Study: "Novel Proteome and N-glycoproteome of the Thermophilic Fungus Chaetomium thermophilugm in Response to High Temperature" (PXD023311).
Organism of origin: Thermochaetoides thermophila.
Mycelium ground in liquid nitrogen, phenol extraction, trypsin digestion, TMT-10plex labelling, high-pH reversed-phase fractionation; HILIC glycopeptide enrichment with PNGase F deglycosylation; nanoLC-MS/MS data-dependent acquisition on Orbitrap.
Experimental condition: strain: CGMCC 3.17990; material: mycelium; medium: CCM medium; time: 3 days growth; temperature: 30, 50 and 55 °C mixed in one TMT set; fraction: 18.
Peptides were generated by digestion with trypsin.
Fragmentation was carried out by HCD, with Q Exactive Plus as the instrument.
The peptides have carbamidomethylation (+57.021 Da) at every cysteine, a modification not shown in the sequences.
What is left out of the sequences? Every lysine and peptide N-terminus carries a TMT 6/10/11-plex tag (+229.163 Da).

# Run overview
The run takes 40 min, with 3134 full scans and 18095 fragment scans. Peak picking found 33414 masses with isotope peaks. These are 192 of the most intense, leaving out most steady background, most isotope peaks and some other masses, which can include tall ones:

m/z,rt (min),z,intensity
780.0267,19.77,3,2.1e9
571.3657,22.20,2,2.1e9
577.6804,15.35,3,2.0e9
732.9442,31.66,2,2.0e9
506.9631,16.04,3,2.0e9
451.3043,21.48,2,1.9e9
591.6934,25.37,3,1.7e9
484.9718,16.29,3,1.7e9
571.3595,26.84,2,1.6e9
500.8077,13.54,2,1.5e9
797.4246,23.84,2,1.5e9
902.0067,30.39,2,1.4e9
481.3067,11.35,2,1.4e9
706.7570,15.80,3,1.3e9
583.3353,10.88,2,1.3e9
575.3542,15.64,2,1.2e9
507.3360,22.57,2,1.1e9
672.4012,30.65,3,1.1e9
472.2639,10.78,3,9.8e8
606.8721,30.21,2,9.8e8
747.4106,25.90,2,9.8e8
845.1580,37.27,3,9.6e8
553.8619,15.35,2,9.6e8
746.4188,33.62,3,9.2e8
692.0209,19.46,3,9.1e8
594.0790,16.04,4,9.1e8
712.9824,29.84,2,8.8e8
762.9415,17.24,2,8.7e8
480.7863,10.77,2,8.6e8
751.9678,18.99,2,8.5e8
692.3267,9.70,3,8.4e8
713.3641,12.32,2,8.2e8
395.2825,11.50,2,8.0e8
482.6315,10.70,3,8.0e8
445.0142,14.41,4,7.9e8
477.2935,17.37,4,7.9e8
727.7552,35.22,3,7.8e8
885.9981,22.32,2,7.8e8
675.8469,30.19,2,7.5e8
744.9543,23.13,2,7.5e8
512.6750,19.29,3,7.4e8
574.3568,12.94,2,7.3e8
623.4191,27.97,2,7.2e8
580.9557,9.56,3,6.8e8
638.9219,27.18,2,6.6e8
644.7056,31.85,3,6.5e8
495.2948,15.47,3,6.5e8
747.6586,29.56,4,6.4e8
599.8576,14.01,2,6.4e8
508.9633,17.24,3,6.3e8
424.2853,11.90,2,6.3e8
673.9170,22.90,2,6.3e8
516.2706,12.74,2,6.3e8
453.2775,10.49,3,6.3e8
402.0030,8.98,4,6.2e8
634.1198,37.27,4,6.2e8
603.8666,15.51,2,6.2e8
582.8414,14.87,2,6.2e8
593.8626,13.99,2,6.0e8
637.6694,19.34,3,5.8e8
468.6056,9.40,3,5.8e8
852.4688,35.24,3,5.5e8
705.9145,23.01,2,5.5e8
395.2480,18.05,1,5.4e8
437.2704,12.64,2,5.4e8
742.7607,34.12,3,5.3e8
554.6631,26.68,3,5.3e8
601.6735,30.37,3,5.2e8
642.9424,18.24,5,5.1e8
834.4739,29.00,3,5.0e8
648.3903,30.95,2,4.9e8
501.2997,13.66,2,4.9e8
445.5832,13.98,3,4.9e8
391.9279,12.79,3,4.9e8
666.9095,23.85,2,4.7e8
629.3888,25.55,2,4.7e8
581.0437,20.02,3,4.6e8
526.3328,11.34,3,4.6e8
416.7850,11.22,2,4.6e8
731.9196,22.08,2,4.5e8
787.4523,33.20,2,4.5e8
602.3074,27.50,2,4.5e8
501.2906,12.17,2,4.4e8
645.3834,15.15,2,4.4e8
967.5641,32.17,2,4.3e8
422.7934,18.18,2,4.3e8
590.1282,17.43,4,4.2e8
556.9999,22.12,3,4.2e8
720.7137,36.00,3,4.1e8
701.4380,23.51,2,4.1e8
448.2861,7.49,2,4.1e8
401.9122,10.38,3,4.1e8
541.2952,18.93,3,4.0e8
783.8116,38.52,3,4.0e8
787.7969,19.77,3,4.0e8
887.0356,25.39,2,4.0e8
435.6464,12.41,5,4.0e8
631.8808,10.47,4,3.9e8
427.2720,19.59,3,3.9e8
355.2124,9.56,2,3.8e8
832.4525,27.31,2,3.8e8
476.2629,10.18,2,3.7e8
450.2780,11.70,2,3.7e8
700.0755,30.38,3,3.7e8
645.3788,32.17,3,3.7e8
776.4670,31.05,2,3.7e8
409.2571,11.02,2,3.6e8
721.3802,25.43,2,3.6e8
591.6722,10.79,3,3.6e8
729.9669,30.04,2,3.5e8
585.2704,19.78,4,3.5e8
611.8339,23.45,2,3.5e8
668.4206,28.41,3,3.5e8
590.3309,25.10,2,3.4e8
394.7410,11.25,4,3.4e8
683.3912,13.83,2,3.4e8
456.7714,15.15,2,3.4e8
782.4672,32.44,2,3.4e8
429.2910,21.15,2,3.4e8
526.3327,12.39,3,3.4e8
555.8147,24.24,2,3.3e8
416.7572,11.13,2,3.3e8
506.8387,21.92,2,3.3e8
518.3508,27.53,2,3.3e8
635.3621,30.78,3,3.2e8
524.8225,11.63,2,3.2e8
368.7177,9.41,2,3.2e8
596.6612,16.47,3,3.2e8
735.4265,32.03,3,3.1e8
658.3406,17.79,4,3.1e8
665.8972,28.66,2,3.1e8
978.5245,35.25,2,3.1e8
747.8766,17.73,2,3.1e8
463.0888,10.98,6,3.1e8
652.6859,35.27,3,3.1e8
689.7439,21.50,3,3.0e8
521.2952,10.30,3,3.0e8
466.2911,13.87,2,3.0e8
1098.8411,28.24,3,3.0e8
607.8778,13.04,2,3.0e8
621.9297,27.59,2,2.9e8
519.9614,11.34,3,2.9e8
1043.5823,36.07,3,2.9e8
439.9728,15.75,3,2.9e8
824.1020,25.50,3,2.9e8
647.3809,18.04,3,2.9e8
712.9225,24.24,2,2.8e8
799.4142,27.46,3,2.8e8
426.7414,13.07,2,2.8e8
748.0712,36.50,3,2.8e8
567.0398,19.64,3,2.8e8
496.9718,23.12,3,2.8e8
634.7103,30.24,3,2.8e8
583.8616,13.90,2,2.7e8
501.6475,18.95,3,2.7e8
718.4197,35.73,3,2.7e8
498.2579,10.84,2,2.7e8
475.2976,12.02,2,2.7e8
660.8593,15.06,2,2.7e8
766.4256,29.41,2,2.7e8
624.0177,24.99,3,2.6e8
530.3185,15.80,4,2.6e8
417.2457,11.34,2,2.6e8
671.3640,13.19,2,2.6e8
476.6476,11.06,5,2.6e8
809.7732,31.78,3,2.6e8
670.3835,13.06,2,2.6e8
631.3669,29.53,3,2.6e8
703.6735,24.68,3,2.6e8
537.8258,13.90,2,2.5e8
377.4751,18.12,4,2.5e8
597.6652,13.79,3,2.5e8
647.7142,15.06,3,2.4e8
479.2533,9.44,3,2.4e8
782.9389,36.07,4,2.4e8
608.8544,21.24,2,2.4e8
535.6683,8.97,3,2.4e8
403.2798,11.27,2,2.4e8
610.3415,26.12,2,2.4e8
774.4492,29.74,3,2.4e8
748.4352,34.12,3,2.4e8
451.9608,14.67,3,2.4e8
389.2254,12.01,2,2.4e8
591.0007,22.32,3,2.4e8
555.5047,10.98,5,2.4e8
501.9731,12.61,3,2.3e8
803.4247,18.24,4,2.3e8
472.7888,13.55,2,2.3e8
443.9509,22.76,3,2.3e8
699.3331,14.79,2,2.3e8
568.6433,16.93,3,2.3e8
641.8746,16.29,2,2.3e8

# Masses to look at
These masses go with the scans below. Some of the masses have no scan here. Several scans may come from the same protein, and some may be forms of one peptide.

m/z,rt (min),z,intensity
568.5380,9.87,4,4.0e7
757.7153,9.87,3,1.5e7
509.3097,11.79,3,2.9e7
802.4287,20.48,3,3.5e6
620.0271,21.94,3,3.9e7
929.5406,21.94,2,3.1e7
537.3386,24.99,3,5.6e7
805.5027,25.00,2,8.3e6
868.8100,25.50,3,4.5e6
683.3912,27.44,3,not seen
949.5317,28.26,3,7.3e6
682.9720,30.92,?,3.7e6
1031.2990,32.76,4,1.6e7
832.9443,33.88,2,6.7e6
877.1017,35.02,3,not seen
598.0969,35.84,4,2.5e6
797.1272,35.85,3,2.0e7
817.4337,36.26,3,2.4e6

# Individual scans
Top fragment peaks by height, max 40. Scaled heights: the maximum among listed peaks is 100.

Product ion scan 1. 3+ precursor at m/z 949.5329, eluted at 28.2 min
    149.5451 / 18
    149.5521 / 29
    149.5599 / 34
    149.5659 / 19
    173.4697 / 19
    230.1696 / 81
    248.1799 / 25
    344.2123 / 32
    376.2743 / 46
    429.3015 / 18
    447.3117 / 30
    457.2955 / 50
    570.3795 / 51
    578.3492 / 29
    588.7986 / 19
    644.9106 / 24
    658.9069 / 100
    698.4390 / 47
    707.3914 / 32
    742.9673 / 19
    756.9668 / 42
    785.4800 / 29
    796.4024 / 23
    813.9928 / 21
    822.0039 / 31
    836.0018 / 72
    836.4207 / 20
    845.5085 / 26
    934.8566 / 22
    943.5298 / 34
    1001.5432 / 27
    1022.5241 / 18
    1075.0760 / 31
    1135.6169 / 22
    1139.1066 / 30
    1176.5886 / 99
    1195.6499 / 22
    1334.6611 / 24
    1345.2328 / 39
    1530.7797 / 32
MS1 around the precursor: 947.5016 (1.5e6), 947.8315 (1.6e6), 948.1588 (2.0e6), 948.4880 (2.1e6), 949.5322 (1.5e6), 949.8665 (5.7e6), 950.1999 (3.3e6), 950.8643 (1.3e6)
Candidate peptides:
  NLIQFGGKPVGTPGWEEMAK [0.99]
Peaks accounted for: 376.2743 [y1], 447.3117 [y2], 578.3492 [y3], 707.3914 [y4], 1022.5241 [y6], 1176.5886 [y8], 588.7986 [y8(2+)], 1334.6611 [y10], 1530.7797 [y12], 1001.5432 [y15(2+)], 1075.0760 [y16(2+)], 1139.1066 [y17(2+)], 1195.6499 [y18(2+)], 344.2123 [b1], 457.2955 [b2], 570.3795 [b3], 698.4390 [b4], 845.5085 [b5], 658.9069 [b8(2+)], 756.9668 [b10(2+)], 785.4800 [b11(2+)], 836.0018 [b12(2+)], 429.3015 [a2], 943.5298 [precursor-H2O(3+)], 230.1696 [whole tag]

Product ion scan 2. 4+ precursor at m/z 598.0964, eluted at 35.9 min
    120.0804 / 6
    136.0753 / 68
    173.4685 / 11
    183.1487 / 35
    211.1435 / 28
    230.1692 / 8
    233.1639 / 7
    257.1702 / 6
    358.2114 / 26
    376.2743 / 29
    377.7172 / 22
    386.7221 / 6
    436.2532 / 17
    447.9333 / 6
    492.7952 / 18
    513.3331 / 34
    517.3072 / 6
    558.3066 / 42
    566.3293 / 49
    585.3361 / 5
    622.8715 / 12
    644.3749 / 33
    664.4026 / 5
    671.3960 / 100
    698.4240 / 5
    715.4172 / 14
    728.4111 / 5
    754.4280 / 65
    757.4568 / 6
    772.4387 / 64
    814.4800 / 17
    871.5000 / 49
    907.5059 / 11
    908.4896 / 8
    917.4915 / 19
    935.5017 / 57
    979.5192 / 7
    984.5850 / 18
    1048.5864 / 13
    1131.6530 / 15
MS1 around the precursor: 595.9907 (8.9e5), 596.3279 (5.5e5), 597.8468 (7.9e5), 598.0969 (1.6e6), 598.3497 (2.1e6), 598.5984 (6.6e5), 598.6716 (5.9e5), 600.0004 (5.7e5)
Candidate peptides:
  NVDITYIPIFLGGLMHK [0.99]
Peaks accounted for: 376.2743 [y1], 513.3331 [y2], 257.1702 [y2(2+)], 644.3749 [y3], 757.4568 [y4], 814.4800 [y5], 871.5000 [y6], 436.2532 [y6(2+)], 984.5850 [y7], 492.7952 [y7(2+)], 1131.6530 [y8], 566.3293 [y8(2+)], 622.8715 [y9(2+)], 447.9333 [y10(3+)], 558.3066 [b3], 671.3960 [b4], 772.4387 [b5], 935.5017 [b6], 1048.5864 [b7], 754.4280 [b5-H2O], 917.4915 [b6-H2O], 907.5059 [a6], 183.1487 [internal-IP-CO], 211.1435 [internal-IP], 358.2114 [internal-PIF], 585.3361 [internal-PIFLGG], 120.0804 [F immonium], 136.0753 [Y immonium], 230.1692 [whole tag]

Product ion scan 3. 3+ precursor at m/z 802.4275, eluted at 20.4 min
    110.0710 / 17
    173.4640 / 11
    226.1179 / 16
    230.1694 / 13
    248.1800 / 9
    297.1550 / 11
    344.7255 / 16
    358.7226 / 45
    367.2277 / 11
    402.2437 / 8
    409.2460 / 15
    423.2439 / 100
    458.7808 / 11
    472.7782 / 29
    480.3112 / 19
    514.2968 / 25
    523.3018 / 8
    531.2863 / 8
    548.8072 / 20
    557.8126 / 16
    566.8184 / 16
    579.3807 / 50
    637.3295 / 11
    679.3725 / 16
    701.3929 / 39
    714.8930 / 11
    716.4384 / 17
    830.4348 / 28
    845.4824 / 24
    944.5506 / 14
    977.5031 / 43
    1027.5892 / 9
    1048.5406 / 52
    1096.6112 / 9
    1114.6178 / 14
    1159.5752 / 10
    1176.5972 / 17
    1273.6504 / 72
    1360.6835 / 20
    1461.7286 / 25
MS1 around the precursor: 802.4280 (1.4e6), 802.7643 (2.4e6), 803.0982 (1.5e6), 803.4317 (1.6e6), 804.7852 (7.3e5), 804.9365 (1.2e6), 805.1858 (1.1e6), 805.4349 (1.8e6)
Candidate peptides:
  HLVHEVTSPQAFEGLEVAGR [0.99]
Peaks accounted for: 402.2437 [y4], 531.2863 [y5], 701.3929 [y7], 830.4348 [y8], 977.5031 [y9], 1048.5406 [y10], 1176.5972 [y11], 1273.6504 [y12], 637.3295 [y12(2+)], 1360.6835 [y13], 1461.7286 [y14], 367.2277 [b1], 480.3112 [b2], 579.3807 [b3], 716.4384 [b4], 358.7226 [b4(2+)], 845.4824 [b5], 423.2439 [b5(2+)], 944.5506 [b6], 472.7782 [b6(2+)], 523.3018 [b7(2+)], 566.8184 [b8(2+)], 679.3725 [b10(2+)], 714.8930 [b11(2+)], 1159.5752 [y11-NH3], 1027.5892 [b7-H2O], 514.2968 [b7-H2O(2+)], 1114.6178 [b8-H2O], 557.8126 [b8-H2O(2+)], 226.1179 [internal-PQ], 297.1550 [internal-PQA], 110.0710 [H immonium], 230.1694 [whole tag]

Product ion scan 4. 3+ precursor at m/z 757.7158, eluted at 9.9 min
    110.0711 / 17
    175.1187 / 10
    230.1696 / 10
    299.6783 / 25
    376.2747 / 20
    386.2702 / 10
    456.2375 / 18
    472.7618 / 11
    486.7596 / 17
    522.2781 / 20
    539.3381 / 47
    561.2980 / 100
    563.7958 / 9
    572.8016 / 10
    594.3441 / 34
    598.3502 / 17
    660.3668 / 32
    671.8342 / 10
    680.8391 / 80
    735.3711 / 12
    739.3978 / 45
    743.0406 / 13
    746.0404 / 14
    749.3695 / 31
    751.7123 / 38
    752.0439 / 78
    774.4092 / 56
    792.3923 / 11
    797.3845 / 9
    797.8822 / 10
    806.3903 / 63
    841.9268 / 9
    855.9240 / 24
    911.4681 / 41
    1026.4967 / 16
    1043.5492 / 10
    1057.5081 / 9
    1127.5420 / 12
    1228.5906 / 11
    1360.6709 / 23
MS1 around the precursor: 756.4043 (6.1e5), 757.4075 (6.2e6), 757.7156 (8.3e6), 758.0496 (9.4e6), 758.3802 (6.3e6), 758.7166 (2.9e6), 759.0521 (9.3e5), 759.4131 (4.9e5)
Candidate peptides:
  RPDCTLATTDHNVPTTSR [0.99]
Peaks accounted for: 175.1187 [y1], 561.2980 [y5], 660.3668 [y6], 774.4092 [y7], 911.4681 [y8], 456.2375 [y8(2+)], 1026.4967 [y9], 1127.5420 [y10], 1228.5906 [y11], 386.2702 [b1], 598.3502 [b3], 299.6783 [b3(2+)], 486.7596 [b6(2+)], 1043.5492 [b7], 522.2781 [b7(2+)], 572.8016 [b8(2+)], 1360.6709 [b10], 680.8391 [b10(2+)], 749.3695 [b11(2+)], 806.3903 [b12(2+)], 855.9240 [b13(2+)], 563.7958 [b8-H2O(2+)], 671.8342 [b10-H2O(2+)], 797.3845 [b12-H2O(2+)], 797.8822 [b12-NH3(2+)], 751.7123 [precursor-H2O(3+)], 752.0439 [precursor-NH3(3+)], 110.0711 [H immonium], 230.1696 [whole tag]

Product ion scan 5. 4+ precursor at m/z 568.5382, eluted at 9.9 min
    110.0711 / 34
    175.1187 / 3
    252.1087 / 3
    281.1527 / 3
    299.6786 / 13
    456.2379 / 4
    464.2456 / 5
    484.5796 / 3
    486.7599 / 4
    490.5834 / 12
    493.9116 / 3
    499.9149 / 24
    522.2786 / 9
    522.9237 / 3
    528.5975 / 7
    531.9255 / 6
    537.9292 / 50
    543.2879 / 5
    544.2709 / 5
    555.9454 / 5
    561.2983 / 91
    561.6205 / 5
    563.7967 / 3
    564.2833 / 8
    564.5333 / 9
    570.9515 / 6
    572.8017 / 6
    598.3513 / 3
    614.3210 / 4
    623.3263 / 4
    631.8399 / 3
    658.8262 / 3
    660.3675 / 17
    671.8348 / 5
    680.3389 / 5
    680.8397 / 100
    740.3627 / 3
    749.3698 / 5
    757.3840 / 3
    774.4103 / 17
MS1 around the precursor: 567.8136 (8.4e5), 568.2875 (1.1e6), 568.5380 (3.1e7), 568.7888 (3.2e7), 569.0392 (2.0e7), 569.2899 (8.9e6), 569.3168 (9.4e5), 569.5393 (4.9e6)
The same neutral mass as scan 4, in a different charge state and at about the same time. Recurring here: scan 4's b8(2+), b10(2+), b11(2+), y1, y5, y6, y7 and y8(2+).
Candidate peptides:
  RPDCTLATTDHNVPTTSR [0.99]
Peaks accounted for: 175.1187 [y1], 464.2456 [y4], 561.2983 [y5], 281.1527 [y5(2+)], 660.3675 [y6], 774.4103 [y7], 456.2379 [y8(2+)], 757.3840 [y14(2+)], 598.3513 [b3], 299.6786 [b3(2+)], 486.7599 [b6(2+)], 522.2786 [b7(2+)], 572.8017 [b8(2+)], 623.3263 [b9(2+)], 680.8397 [b10(2+)], 749.3698 [b11(2+)], 499.9149 [b11(3+)], 537.9292 [b12(3+)], 570.9515 [b13(3+)], 543.2879 [y5-H2O], 544.2709 [y5-NH3], 563.7967 [b8-H2O(2+)], 614.3210 [b9-H2O(2+)], 671.8348 [b10-H2O(2+)], 252.1087 [internal-HN], 110.0711 [H immonium]

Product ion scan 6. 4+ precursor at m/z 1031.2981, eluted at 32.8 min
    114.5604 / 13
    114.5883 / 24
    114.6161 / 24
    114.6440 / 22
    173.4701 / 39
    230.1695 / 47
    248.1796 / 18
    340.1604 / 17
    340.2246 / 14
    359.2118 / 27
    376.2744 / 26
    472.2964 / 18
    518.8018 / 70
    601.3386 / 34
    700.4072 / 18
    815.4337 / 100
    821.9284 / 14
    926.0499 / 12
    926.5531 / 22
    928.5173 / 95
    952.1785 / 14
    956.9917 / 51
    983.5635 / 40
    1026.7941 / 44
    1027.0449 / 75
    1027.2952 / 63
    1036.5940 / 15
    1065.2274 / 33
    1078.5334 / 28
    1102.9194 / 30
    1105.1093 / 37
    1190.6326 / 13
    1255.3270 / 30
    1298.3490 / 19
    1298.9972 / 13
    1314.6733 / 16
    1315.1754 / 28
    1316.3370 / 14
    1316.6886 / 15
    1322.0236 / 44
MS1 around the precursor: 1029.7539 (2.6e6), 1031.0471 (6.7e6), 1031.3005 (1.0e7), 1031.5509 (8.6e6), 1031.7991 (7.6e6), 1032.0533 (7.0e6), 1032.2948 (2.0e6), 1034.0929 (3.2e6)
Candidate peptides:
  EIEVDLPNQLIKDQDGNVLCAFDVEEFRK isolated at M+1 [0.99]
Peaks accounted for: 376.2744 [y1], 340.2246 [y3(2+)], 1036.5940 [y6], 518.8018 [y6(2+)], 821.9284 [y11(2+)], 956.9917 [y14(2+)], 1078.5334 [y16(2+)], 1314.6733 [y18(2+)], 952.1785 [y20(3+)], 1065.2274 [y23(3+)], 1102.9194 [y24(3+)], 359.2118 [b1], 472.2964 [b2], 601.3386 [b3], 700.4072 [b4], 815.4337 [b5], 928.5173 [b6], 926.0499 [b12(2+)], 983.5635 [b13(2+)], 1105.1093 [b15(2+)], 1190.6326 [b17(2+)], 1026.7941 [precursor-NH3(4+)], 340.1604 [internal-PNQ], 230.1695 [whole tag], 926.5531 [b12(2+) M+1], 1027.0449 [precursor-NH3(4+) M+1], 1027.2952 [precursor-NH3(4+) M+2], 1315.1754 [y18(2+) M+1]

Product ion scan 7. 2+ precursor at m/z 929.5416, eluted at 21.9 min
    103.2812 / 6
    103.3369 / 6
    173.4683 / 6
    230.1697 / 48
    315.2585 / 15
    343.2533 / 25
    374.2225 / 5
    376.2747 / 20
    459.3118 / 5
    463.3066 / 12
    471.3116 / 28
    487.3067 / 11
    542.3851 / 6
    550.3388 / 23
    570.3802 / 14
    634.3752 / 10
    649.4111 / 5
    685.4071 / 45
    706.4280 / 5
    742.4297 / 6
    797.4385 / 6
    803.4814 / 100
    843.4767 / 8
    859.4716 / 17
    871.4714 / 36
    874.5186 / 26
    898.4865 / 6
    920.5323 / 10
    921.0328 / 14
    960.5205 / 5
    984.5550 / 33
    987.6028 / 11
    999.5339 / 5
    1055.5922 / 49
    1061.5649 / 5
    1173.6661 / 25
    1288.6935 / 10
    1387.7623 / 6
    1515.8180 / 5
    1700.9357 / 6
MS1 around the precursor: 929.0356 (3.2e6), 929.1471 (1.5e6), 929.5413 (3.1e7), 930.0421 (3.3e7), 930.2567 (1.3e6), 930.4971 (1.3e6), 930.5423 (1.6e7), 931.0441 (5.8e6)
Candidate peptides:
  IQVDGELAPGVSSK [0.90]
Peaks accounted for: 376.2747 [y1], 463.3066 [y2], 550.3388 [y3], 649.4111 [y4], 706.4280 [y5], 803.4814 [y6], 874.5186 [y7], 987.6028 [y8], 1173.6661 [y10], 1288.6935 [y11], 1387.7623 [y12], 1515.8180 [y13], 343.2533 [b1], 471.3116 [b2], 570.3802 [b3], 685.4071 [b4], 742.4297 [b5], 871.4714 [b6], 984.5550 [b7], 1055.5922 [b8], 315.2585 [a1], 542.3851 [a3], 843.4767 [a6], 920.5323 [precursor-H2O(2+)], 230.1697 [whole tag], 921.0328 [precursor-H2O(2+) M+1]
Likely co-fragmented peptide: SGIFYTTPEQEK (2+), giving 374.2225 [b2], 487.3067 [b3], 634.3752 [b4], 797.4385 [b5], 859.4716 [y5], 898.4865 [b6], 960.5205 [y6], 999.5339 [b7], 1061.5649 [y7]

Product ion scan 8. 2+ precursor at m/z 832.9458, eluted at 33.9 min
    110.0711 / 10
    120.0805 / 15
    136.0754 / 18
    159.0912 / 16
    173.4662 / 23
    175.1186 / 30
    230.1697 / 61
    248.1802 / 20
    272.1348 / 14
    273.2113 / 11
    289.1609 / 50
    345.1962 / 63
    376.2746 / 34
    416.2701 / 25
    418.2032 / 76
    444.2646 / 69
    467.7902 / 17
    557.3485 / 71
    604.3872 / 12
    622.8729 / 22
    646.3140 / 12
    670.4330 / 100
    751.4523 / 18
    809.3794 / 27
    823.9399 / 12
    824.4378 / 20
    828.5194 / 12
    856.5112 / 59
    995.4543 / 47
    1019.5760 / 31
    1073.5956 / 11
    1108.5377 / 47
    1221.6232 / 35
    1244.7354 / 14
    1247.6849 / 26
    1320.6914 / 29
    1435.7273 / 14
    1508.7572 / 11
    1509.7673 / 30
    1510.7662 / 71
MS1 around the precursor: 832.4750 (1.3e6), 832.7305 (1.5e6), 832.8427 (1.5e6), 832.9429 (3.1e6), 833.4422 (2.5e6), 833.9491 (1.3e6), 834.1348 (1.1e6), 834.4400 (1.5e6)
Candidate peptides:
  DVILWYLDENR [0.99]
Peaks accounted for: 175.1186 [y1], 289.1609 [y2], 418.2032 [y3], 646.3140 [y5], 809.3794 [y6], 995.4543 [y7], 1108.5377 [y8], 1221.6232 [y9], 1320.6914 [y10], 345.1962 [b1], 444.2646 [b2], 557.3485 [b3], 670.4330 [b4], 856.5112 [b5], 1019.5760 [b6], 1247.6849 [b8], 272.1348 [y2-NH3], 416.2701 [a2], 828.5194 [a5], 823.9399 [precursor-H2O(2+)], 824.4378 [precursor-NH3(2+)], 136.0754 [Y immonium], 159.0912 [W immonium], 230.1697 [whole tag]

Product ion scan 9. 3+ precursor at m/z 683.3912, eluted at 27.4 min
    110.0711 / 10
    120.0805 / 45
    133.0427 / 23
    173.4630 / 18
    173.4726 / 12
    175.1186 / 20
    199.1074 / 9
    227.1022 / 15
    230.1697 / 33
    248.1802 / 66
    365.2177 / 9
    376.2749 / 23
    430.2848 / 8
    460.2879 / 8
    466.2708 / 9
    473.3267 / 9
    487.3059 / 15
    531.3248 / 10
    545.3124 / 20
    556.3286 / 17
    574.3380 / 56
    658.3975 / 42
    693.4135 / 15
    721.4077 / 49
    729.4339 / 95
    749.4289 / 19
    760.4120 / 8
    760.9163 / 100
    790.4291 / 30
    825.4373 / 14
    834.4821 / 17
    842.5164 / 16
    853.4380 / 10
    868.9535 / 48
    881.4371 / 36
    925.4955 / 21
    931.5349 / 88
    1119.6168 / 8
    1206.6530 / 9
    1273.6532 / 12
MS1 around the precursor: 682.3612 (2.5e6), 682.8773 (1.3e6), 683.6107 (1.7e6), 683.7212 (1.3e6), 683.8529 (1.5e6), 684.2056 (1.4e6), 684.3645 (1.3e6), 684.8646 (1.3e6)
Candidate peptides:
  TDVLAISSTPGQVYIVR [0.99]
Peaks accounted for: 175.1186 [y1], 834.4821 [y7], 931.5349 [y8], 466.2708 [y8(2+)], 1119.6168 [y10], 1206.6530 [y11], 545.3124 [b3], 658.3975 [b4], 729.4339 [b5], 842.5164 [b6], 230.1697 [whole tag]

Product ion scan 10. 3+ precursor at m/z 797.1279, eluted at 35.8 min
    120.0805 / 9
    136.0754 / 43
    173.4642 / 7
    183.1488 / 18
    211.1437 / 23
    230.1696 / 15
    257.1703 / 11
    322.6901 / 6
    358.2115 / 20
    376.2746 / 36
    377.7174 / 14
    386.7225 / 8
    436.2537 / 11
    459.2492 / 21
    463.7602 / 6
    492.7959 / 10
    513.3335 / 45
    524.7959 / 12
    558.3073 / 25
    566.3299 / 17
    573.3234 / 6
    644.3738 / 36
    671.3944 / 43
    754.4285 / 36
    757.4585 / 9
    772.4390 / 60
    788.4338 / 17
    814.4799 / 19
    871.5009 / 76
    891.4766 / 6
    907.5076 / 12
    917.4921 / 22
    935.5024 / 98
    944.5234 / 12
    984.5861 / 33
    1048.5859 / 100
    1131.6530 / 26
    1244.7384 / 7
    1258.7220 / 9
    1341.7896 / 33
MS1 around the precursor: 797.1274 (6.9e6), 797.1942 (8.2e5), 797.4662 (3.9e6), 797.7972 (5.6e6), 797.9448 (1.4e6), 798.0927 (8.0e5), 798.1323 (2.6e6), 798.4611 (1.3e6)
Same neutral mass as scan 2, at another charge and at about the same time. The peaks in common include that scan's y4, y5, y6, y6(2+), y7, y7(2+), y8 and y8(2+).
Candidate peptides:
  NVDITYIPIFLGGLMHK [0.99]
Peaks accounted for: 376.2746 [y1], 513.3335 [y2], 257.1703 [y2(2+)], 644.3738 [y3], 322.6901 [y3(2+)], 757.4585 [y4], 814.4799 [y5], 871.5009 [y6], 436.2537 [y6(2+)], 984.5861 [y7], 492.7959 [y7(2+)], 1131.6530 [y8], 566.3299 [y8(2+)], 1244.7384 [y9], 1341.7896 [y10], 558.3073 [b3], 671.3944 [b4], 772.4390 [b5], 935.5024 [b6], 1048.5859 [b7], 1258.7220 [b9], 754.4285 [b5-H2O], 917.4921 [b6-H2O], 907.5076 [a6], 183.1488 [internal-IP-CO], 211.1437 [internal-IP], 358.2115 [internal-PIF], 120.0805 [F immonium], 136.0754 [Y immonium], 230.1696 [whole tag]

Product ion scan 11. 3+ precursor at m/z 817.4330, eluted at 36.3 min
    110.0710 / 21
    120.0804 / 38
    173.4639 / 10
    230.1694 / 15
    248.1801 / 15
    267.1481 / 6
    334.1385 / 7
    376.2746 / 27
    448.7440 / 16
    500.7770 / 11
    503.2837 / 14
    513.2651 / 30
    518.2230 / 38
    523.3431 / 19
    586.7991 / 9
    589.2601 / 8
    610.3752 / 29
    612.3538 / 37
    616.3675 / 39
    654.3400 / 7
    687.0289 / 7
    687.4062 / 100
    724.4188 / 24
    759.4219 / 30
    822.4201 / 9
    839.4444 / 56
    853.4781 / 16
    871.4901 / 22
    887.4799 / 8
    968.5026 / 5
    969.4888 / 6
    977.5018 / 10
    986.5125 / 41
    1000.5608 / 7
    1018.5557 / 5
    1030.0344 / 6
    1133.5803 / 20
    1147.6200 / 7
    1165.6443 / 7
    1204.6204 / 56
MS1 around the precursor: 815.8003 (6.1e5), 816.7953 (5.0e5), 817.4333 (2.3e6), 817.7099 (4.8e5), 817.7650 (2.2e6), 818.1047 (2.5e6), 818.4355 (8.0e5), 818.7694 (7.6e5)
Candidate peptides:
  CIIAPSFADIFFN(+0.98)NSFK [0.95]
Peaks accounted for: 376.2746 [y1], 523.3431 [y2], 610.3752 [y3], 724.4188 [y4], 839.4444 [y5], 986.5125 [y6], 1133.5803 [y7], 503.2837 [b2], 616.3675 [b3], 687.4062 [b4], 871.4901 [b6], 1018.5557 [b7], 1204.6204 [b9], 822.4201 [y5-NH3], 968.5026 [y6-H2O], 969.4888 [y6-NH3], 853.4781 [b6-H2O], 334.1385 [internal-FAD], 518.2230 [internal-PSFAD], 120.0804 [F immonium], 230.1694 [whole tag]

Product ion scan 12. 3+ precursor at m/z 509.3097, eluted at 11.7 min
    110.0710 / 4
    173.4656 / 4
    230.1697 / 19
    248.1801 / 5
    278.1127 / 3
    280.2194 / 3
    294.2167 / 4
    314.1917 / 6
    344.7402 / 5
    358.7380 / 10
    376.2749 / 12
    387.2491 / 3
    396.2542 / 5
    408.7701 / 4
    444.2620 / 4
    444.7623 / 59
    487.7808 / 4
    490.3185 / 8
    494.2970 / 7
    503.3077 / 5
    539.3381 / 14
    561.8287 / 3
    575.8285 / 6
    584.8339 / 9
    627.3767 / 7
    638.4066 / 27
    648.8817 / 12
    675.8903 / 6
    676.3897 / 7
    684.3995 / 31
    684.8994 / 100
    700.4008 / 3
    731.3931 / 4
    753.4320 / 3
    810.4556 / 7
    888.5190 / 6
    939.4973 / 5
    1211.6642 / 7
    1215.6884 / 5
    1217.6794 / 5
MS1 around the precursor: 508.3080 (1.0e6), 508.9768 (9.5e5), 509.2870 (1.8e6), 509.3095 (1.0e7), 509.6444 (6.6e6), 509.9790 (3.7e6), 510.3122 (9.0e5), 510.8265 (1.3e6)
Candidate peptides:
  KEGDVYK [0.99]
Peaks accounted for: 376.2749 [y1], 539.3381 [y2], 638.4066 [y3], 753.4320 [y4], 810.4556 [y5], 939.4973 [y6], 294.2167 [b1(2+)], 358.7380 [b2(2+)], 387.2491 [b3(2+)], 888.5190 [b4], 444.7623 [b4(2+)], 494.2970 [b5(2+)], 575.8285 [b6(2+)], 503.3077 [precursor-H2O(3+)], 230.1697 [whole tag]

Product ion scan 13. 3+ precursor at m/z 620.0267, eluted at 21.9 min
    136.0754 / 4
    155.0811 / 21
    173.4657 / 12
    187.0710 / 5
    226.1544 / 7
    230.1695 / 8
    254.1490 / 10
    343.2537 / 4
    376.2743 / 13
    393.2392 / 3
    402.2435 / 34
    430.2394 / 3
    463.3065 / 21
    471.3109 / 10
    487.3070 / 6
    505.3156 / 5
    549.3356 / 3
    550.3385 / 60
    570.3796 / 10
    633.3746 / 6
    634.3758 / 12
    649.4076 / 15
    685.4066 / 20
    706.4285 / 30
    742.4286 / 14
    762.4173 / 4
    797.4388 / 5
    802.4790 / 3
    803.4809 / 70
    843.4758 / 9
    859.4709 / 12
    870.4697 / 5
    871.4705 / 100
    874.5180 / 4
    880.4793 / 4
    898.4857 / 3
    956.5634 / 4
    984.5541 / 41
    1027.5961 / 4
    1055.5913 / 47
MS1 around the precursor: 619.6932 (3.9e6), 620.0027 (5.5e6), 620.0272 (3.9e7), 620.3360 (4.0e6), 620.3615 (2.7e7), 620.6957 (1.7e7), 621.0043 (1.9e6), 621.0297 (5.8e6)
Same neutral mass as scan 7, at another charge and at about the same time. The peaks in common include scan 7's b8, y1, y2, y3, y4, y5, y6 and y7.
Candidate peptides:
  IQVDGELAPGVSSK [0.99]
Peaks accounted for: 376.2743 [y1], 463.3065 [y2], 550.3385 [y3], 649.4076 [y4], 706.4285 [y5], 803.4809 [y6], 402.2435 [y6(2+)], 874.5180 [y7], 343.2537 [b1], 471.3109 [b2], 570.3796 [b3], 685.4066 [b4], 742.4286 [b5], 871.4705 [b6], 984.5541 [b7], 1055.5913 [b8], 393.2392 [y6-H2O(2+)], 843.4758 [a6], 956.5634 [a7], 1027.5961 [a8], 155.0811 [internal-PG], 187.0710 [internal-GE], 254.1490 [internal-PGV], 230.1695 [whole tag]
Likely co-fragmented peptide: SGIFYTTPEQEK (3+), giving 487.3070 [b3], 505.3156 [y2], 633.3746 [y3], 634.3758 [b4], 762.4173 [y4], 797.4388 [b5], 859.4709 [y5], 898.4857 [b6]

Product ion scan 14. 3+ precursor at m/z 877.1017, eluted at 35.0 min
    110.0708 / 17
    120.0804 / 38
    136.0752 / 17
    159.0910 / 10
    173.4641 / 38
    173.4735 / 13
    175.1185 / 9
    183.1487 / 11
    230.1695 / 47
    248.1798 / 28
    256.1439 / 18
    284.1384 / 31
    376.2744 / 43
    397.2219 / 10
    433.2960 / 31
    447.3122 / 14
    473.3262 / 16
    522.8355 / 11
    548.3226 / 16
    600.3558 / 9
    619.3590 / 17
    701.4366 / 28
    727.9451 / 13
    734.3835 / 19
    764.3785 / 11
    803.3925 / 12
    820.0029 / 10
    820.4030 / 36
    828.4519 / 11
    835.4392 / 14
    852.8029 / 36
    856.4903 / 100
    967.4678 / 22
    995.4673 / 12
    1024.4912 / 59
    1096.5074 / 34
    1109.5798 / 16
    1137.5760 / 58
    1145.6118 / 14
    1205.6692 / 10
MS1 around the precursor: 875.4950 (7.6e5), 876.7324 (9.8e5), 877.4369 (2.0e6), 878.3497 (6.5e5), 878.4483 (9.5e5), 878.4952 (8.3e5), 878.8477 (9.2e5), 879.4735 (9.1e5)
Candidate peptides:
  AFDEGAFGLPWLTCTN(+0.98)ADGK [0.99]
Peaks accounted for: 376.2744 [y1], 433.2960 [y2], 548.3226 [y3], 619.3590 [y4], 734.3835 [y5], 835.4392 [y6], 995.4673 [y7], 1096.5074 [y8], 820.4030 [b6], 967.4678 [b7], 1024.4912 [b8], 1137.5760 [b9], 1109.5798 [a9], 256.1439 [internal-PW-CO], 284.1384 [internal-PW], 397.2219 [internal-LPW], 120.0804 [F immonium], 159.0910 [W immonium], 230.1695 [whole tag]

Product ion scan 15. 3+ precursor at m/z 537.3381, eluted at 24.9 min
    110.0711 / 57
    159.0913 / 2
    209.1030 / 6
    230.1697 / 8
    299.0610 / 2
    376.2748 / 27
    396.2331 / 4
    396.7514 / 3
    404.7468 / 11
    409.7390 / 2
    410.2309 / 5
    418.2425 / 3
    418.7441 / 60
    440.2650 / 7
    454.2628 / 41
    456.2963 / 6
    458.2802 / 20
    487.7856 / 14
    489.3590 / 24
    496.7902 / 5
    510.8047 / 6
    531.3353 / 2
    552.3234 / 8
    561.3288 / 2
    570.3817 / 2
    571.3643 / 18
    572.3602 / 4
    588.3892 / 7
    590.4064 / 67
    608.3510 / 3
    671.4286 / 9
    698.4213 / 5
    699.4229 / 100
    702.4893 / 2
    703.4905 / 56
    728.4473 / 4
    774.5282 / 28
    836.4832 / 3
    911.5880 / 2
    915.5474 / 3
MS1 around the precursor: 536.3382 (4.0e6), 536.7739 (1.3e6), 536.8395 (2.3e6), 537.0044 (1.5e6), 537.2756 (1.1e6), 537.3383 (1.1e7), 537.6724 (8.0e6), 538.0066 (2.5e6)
Candidate peptides:
  LDLQHAITLK [0.99]
Peaks accounted for: 376.2748 [y1], 489.3590 [y2], 590.4064 [y3], 703.4905 [y4], 774.5282 [y5], 911.5880 [y6], 456.2963 [y6(2+)], 458.2802 [b2], 571.3643 [b3], 699.4229 [b4], 836.4832 [b5], 418.7441 [b5(2+)], 454.2628 [b6(2+)], 510.8047 [b7(2+)], 561.3288 [b8(2+)], 440.2650 [b2-H2O], 409.7390 [b5-H2O(2+)], 410.2309 [b5-NH3(2+)], 552.3234 [b8-H2O(2+)], 671.4286 [a4], 531.3353 [precursor-H2O(3+)], 209.1030 [internal-HA], 110.0711 [H immonium], 230.1697 [whole tag]

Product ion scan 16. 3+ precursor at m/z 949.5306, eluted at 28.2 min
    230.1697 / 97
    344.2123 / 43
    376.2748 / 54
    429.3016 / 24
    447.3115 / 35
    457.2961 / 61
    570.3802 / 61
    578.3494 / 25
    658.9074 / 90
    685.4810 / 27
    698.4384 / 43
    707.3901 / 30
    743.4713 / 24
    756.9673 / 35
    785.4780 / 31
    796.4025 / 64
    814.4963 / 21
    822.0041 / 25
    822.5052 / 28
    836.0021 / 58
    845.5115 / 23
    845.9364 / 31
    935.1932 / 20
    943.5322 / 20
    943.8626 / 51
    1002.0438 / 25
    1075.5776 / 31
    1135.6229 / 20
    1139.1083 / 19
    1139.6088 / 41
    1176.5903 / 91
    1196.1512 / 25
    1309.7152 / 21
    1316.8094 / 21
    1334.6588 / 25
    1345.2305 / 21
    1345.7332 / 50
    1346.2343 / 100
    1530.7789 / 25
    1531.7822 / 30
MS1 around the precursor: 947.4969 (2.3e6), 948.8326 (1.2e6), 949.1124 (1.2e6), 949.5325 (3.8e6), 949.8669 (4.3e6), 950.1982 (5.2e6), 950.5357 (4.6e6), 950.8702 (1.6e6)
The same precursor as scan 1 and at about the same time. Shared peaks include scan 1's y1, y2, y3, y4, y8, y10, y12 and y17(2+).
Candidate peptides:
  NLIQFGGKPVGTPGWEEMAK [0.99]
Peaks accounted for: 376.2748 [y1], 447.3115 [y2], 578.3494 [y3], 707.3901 [y4], 1176.5903 [y8], 1334.6588 [y10], 1530.7789 [y12], 1139.1083 [y17(2+)], 344.2123 [b1], 457.2961 [b2], 570.3802 [b3], 698.4384 [b4], 845.5115 [b5], 1316.8094 [b8], 658.9074 [b8(2+)], 756.9673 [b10(2+)], 785.4780 [b11(2+)], 836.0021 [b12(2+)], 429.3016 [a2], 943.5322 [precursor-H2O(3+)], 943.8626 [precursor-NH3(3+)], 230.1697 [whole tag], 1139.6088 [y17(2+) M+1], 1531.7822 [y12 M+1]

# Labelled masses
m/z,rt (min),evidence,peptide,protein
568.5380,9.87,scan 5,RPDCTLATTDHNVPTTSR,3-isopropylmalate dehydratase (G0S3Q4)
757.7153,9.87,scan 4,RPDCTLATTDHNVPTTSR,3-isopropylmalate dehydratase (G0S3Q4)
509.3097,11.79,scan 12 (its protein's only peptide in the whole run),KEGDVYK,"Mitochondrial zinc maintenance protein 1, mitochondrial (G0RYD7) (rests on one peptide)"
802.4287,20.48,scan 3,HLVHEVTSPQAFEGLEVAGR,3-isopropylmalate dehydratase (G0S3Q4)
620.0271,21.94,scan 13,IQVDGELAPGVSSK,3-isopropylmalate dehydratase (G0S3Q4)
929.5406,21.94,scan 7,IQVDGELAPGVSSK,3-isopropylmalate dehydratase (G0S3Q4)
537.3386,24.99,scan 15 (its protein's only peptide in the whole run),LDLQHAITLK,Methyltransferase-like protein (G0S1K3) (rests on one peptide)
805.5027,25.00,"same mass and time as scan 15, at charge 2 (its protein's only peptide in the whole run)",LDLQHAITLK,Methyltransferase-like protein (G0S1K3) (rests on one peptide)
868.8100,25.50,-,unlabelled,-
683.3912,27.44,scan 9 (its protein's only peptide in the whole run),TDVLAISSTPGQVYIVR,Uncharacterized protein (G0SB01) (rests on one peptide)
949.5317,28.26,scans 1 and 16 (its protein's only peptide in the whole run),NLIQFGGKPVGTPGWEEMAK,Large ribosomal subunit protein uL13m (G0SFM5) (rests on one peptide)
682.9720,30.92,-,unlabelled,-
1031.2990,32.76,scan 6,EIEVDLPNQLIKDQDGNVLCAFDVEEFRK isolated at M+1,3-isopropylmalate dehydratase (G0S3Q4)
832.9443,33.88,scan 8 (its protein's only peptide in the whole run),DVILWYLDENR,Uncharacterized protein (G0SB98) (rests on one peptide)
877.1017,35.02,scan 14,AFDEGAFGLPWLTCTN(+0.98)ADGK,Glutathione S-transferase kappa (G0RZH4)
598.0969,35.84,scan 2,NVDITYIPIFLGGLMHK,Glutathione S-transferase kappa (G0RZH4)
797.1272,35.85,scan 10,NVDITYIPIFLGGLMHK,Glutathione S-transferase kappa (G0RZH4)
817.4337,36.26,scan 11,CIIAPSFADIFFN(+0.98)NSFK,3-isopropylmalate dehydratase (G0S3Q4)

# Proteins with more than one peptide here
- Scans 2, 10 and 14: 2 peptides of Glutathione S-transferase kappa (CTHT_0002970, G0RZH4, Chaetomium thermophilum). These scans cover residues 32-48 and 174-193 of its 224 residues.
- Scans 3, 4, 5, 6, 7, 11 and 13: 5 peptides of 3-isopropylmalate dehydratase (CTHT_0030240, G0S3Q4, Chaetomium thermophilum). These scans cover residues 36-55, 59-76, 180-193, 642-658 and 684-712 of its 783 residues.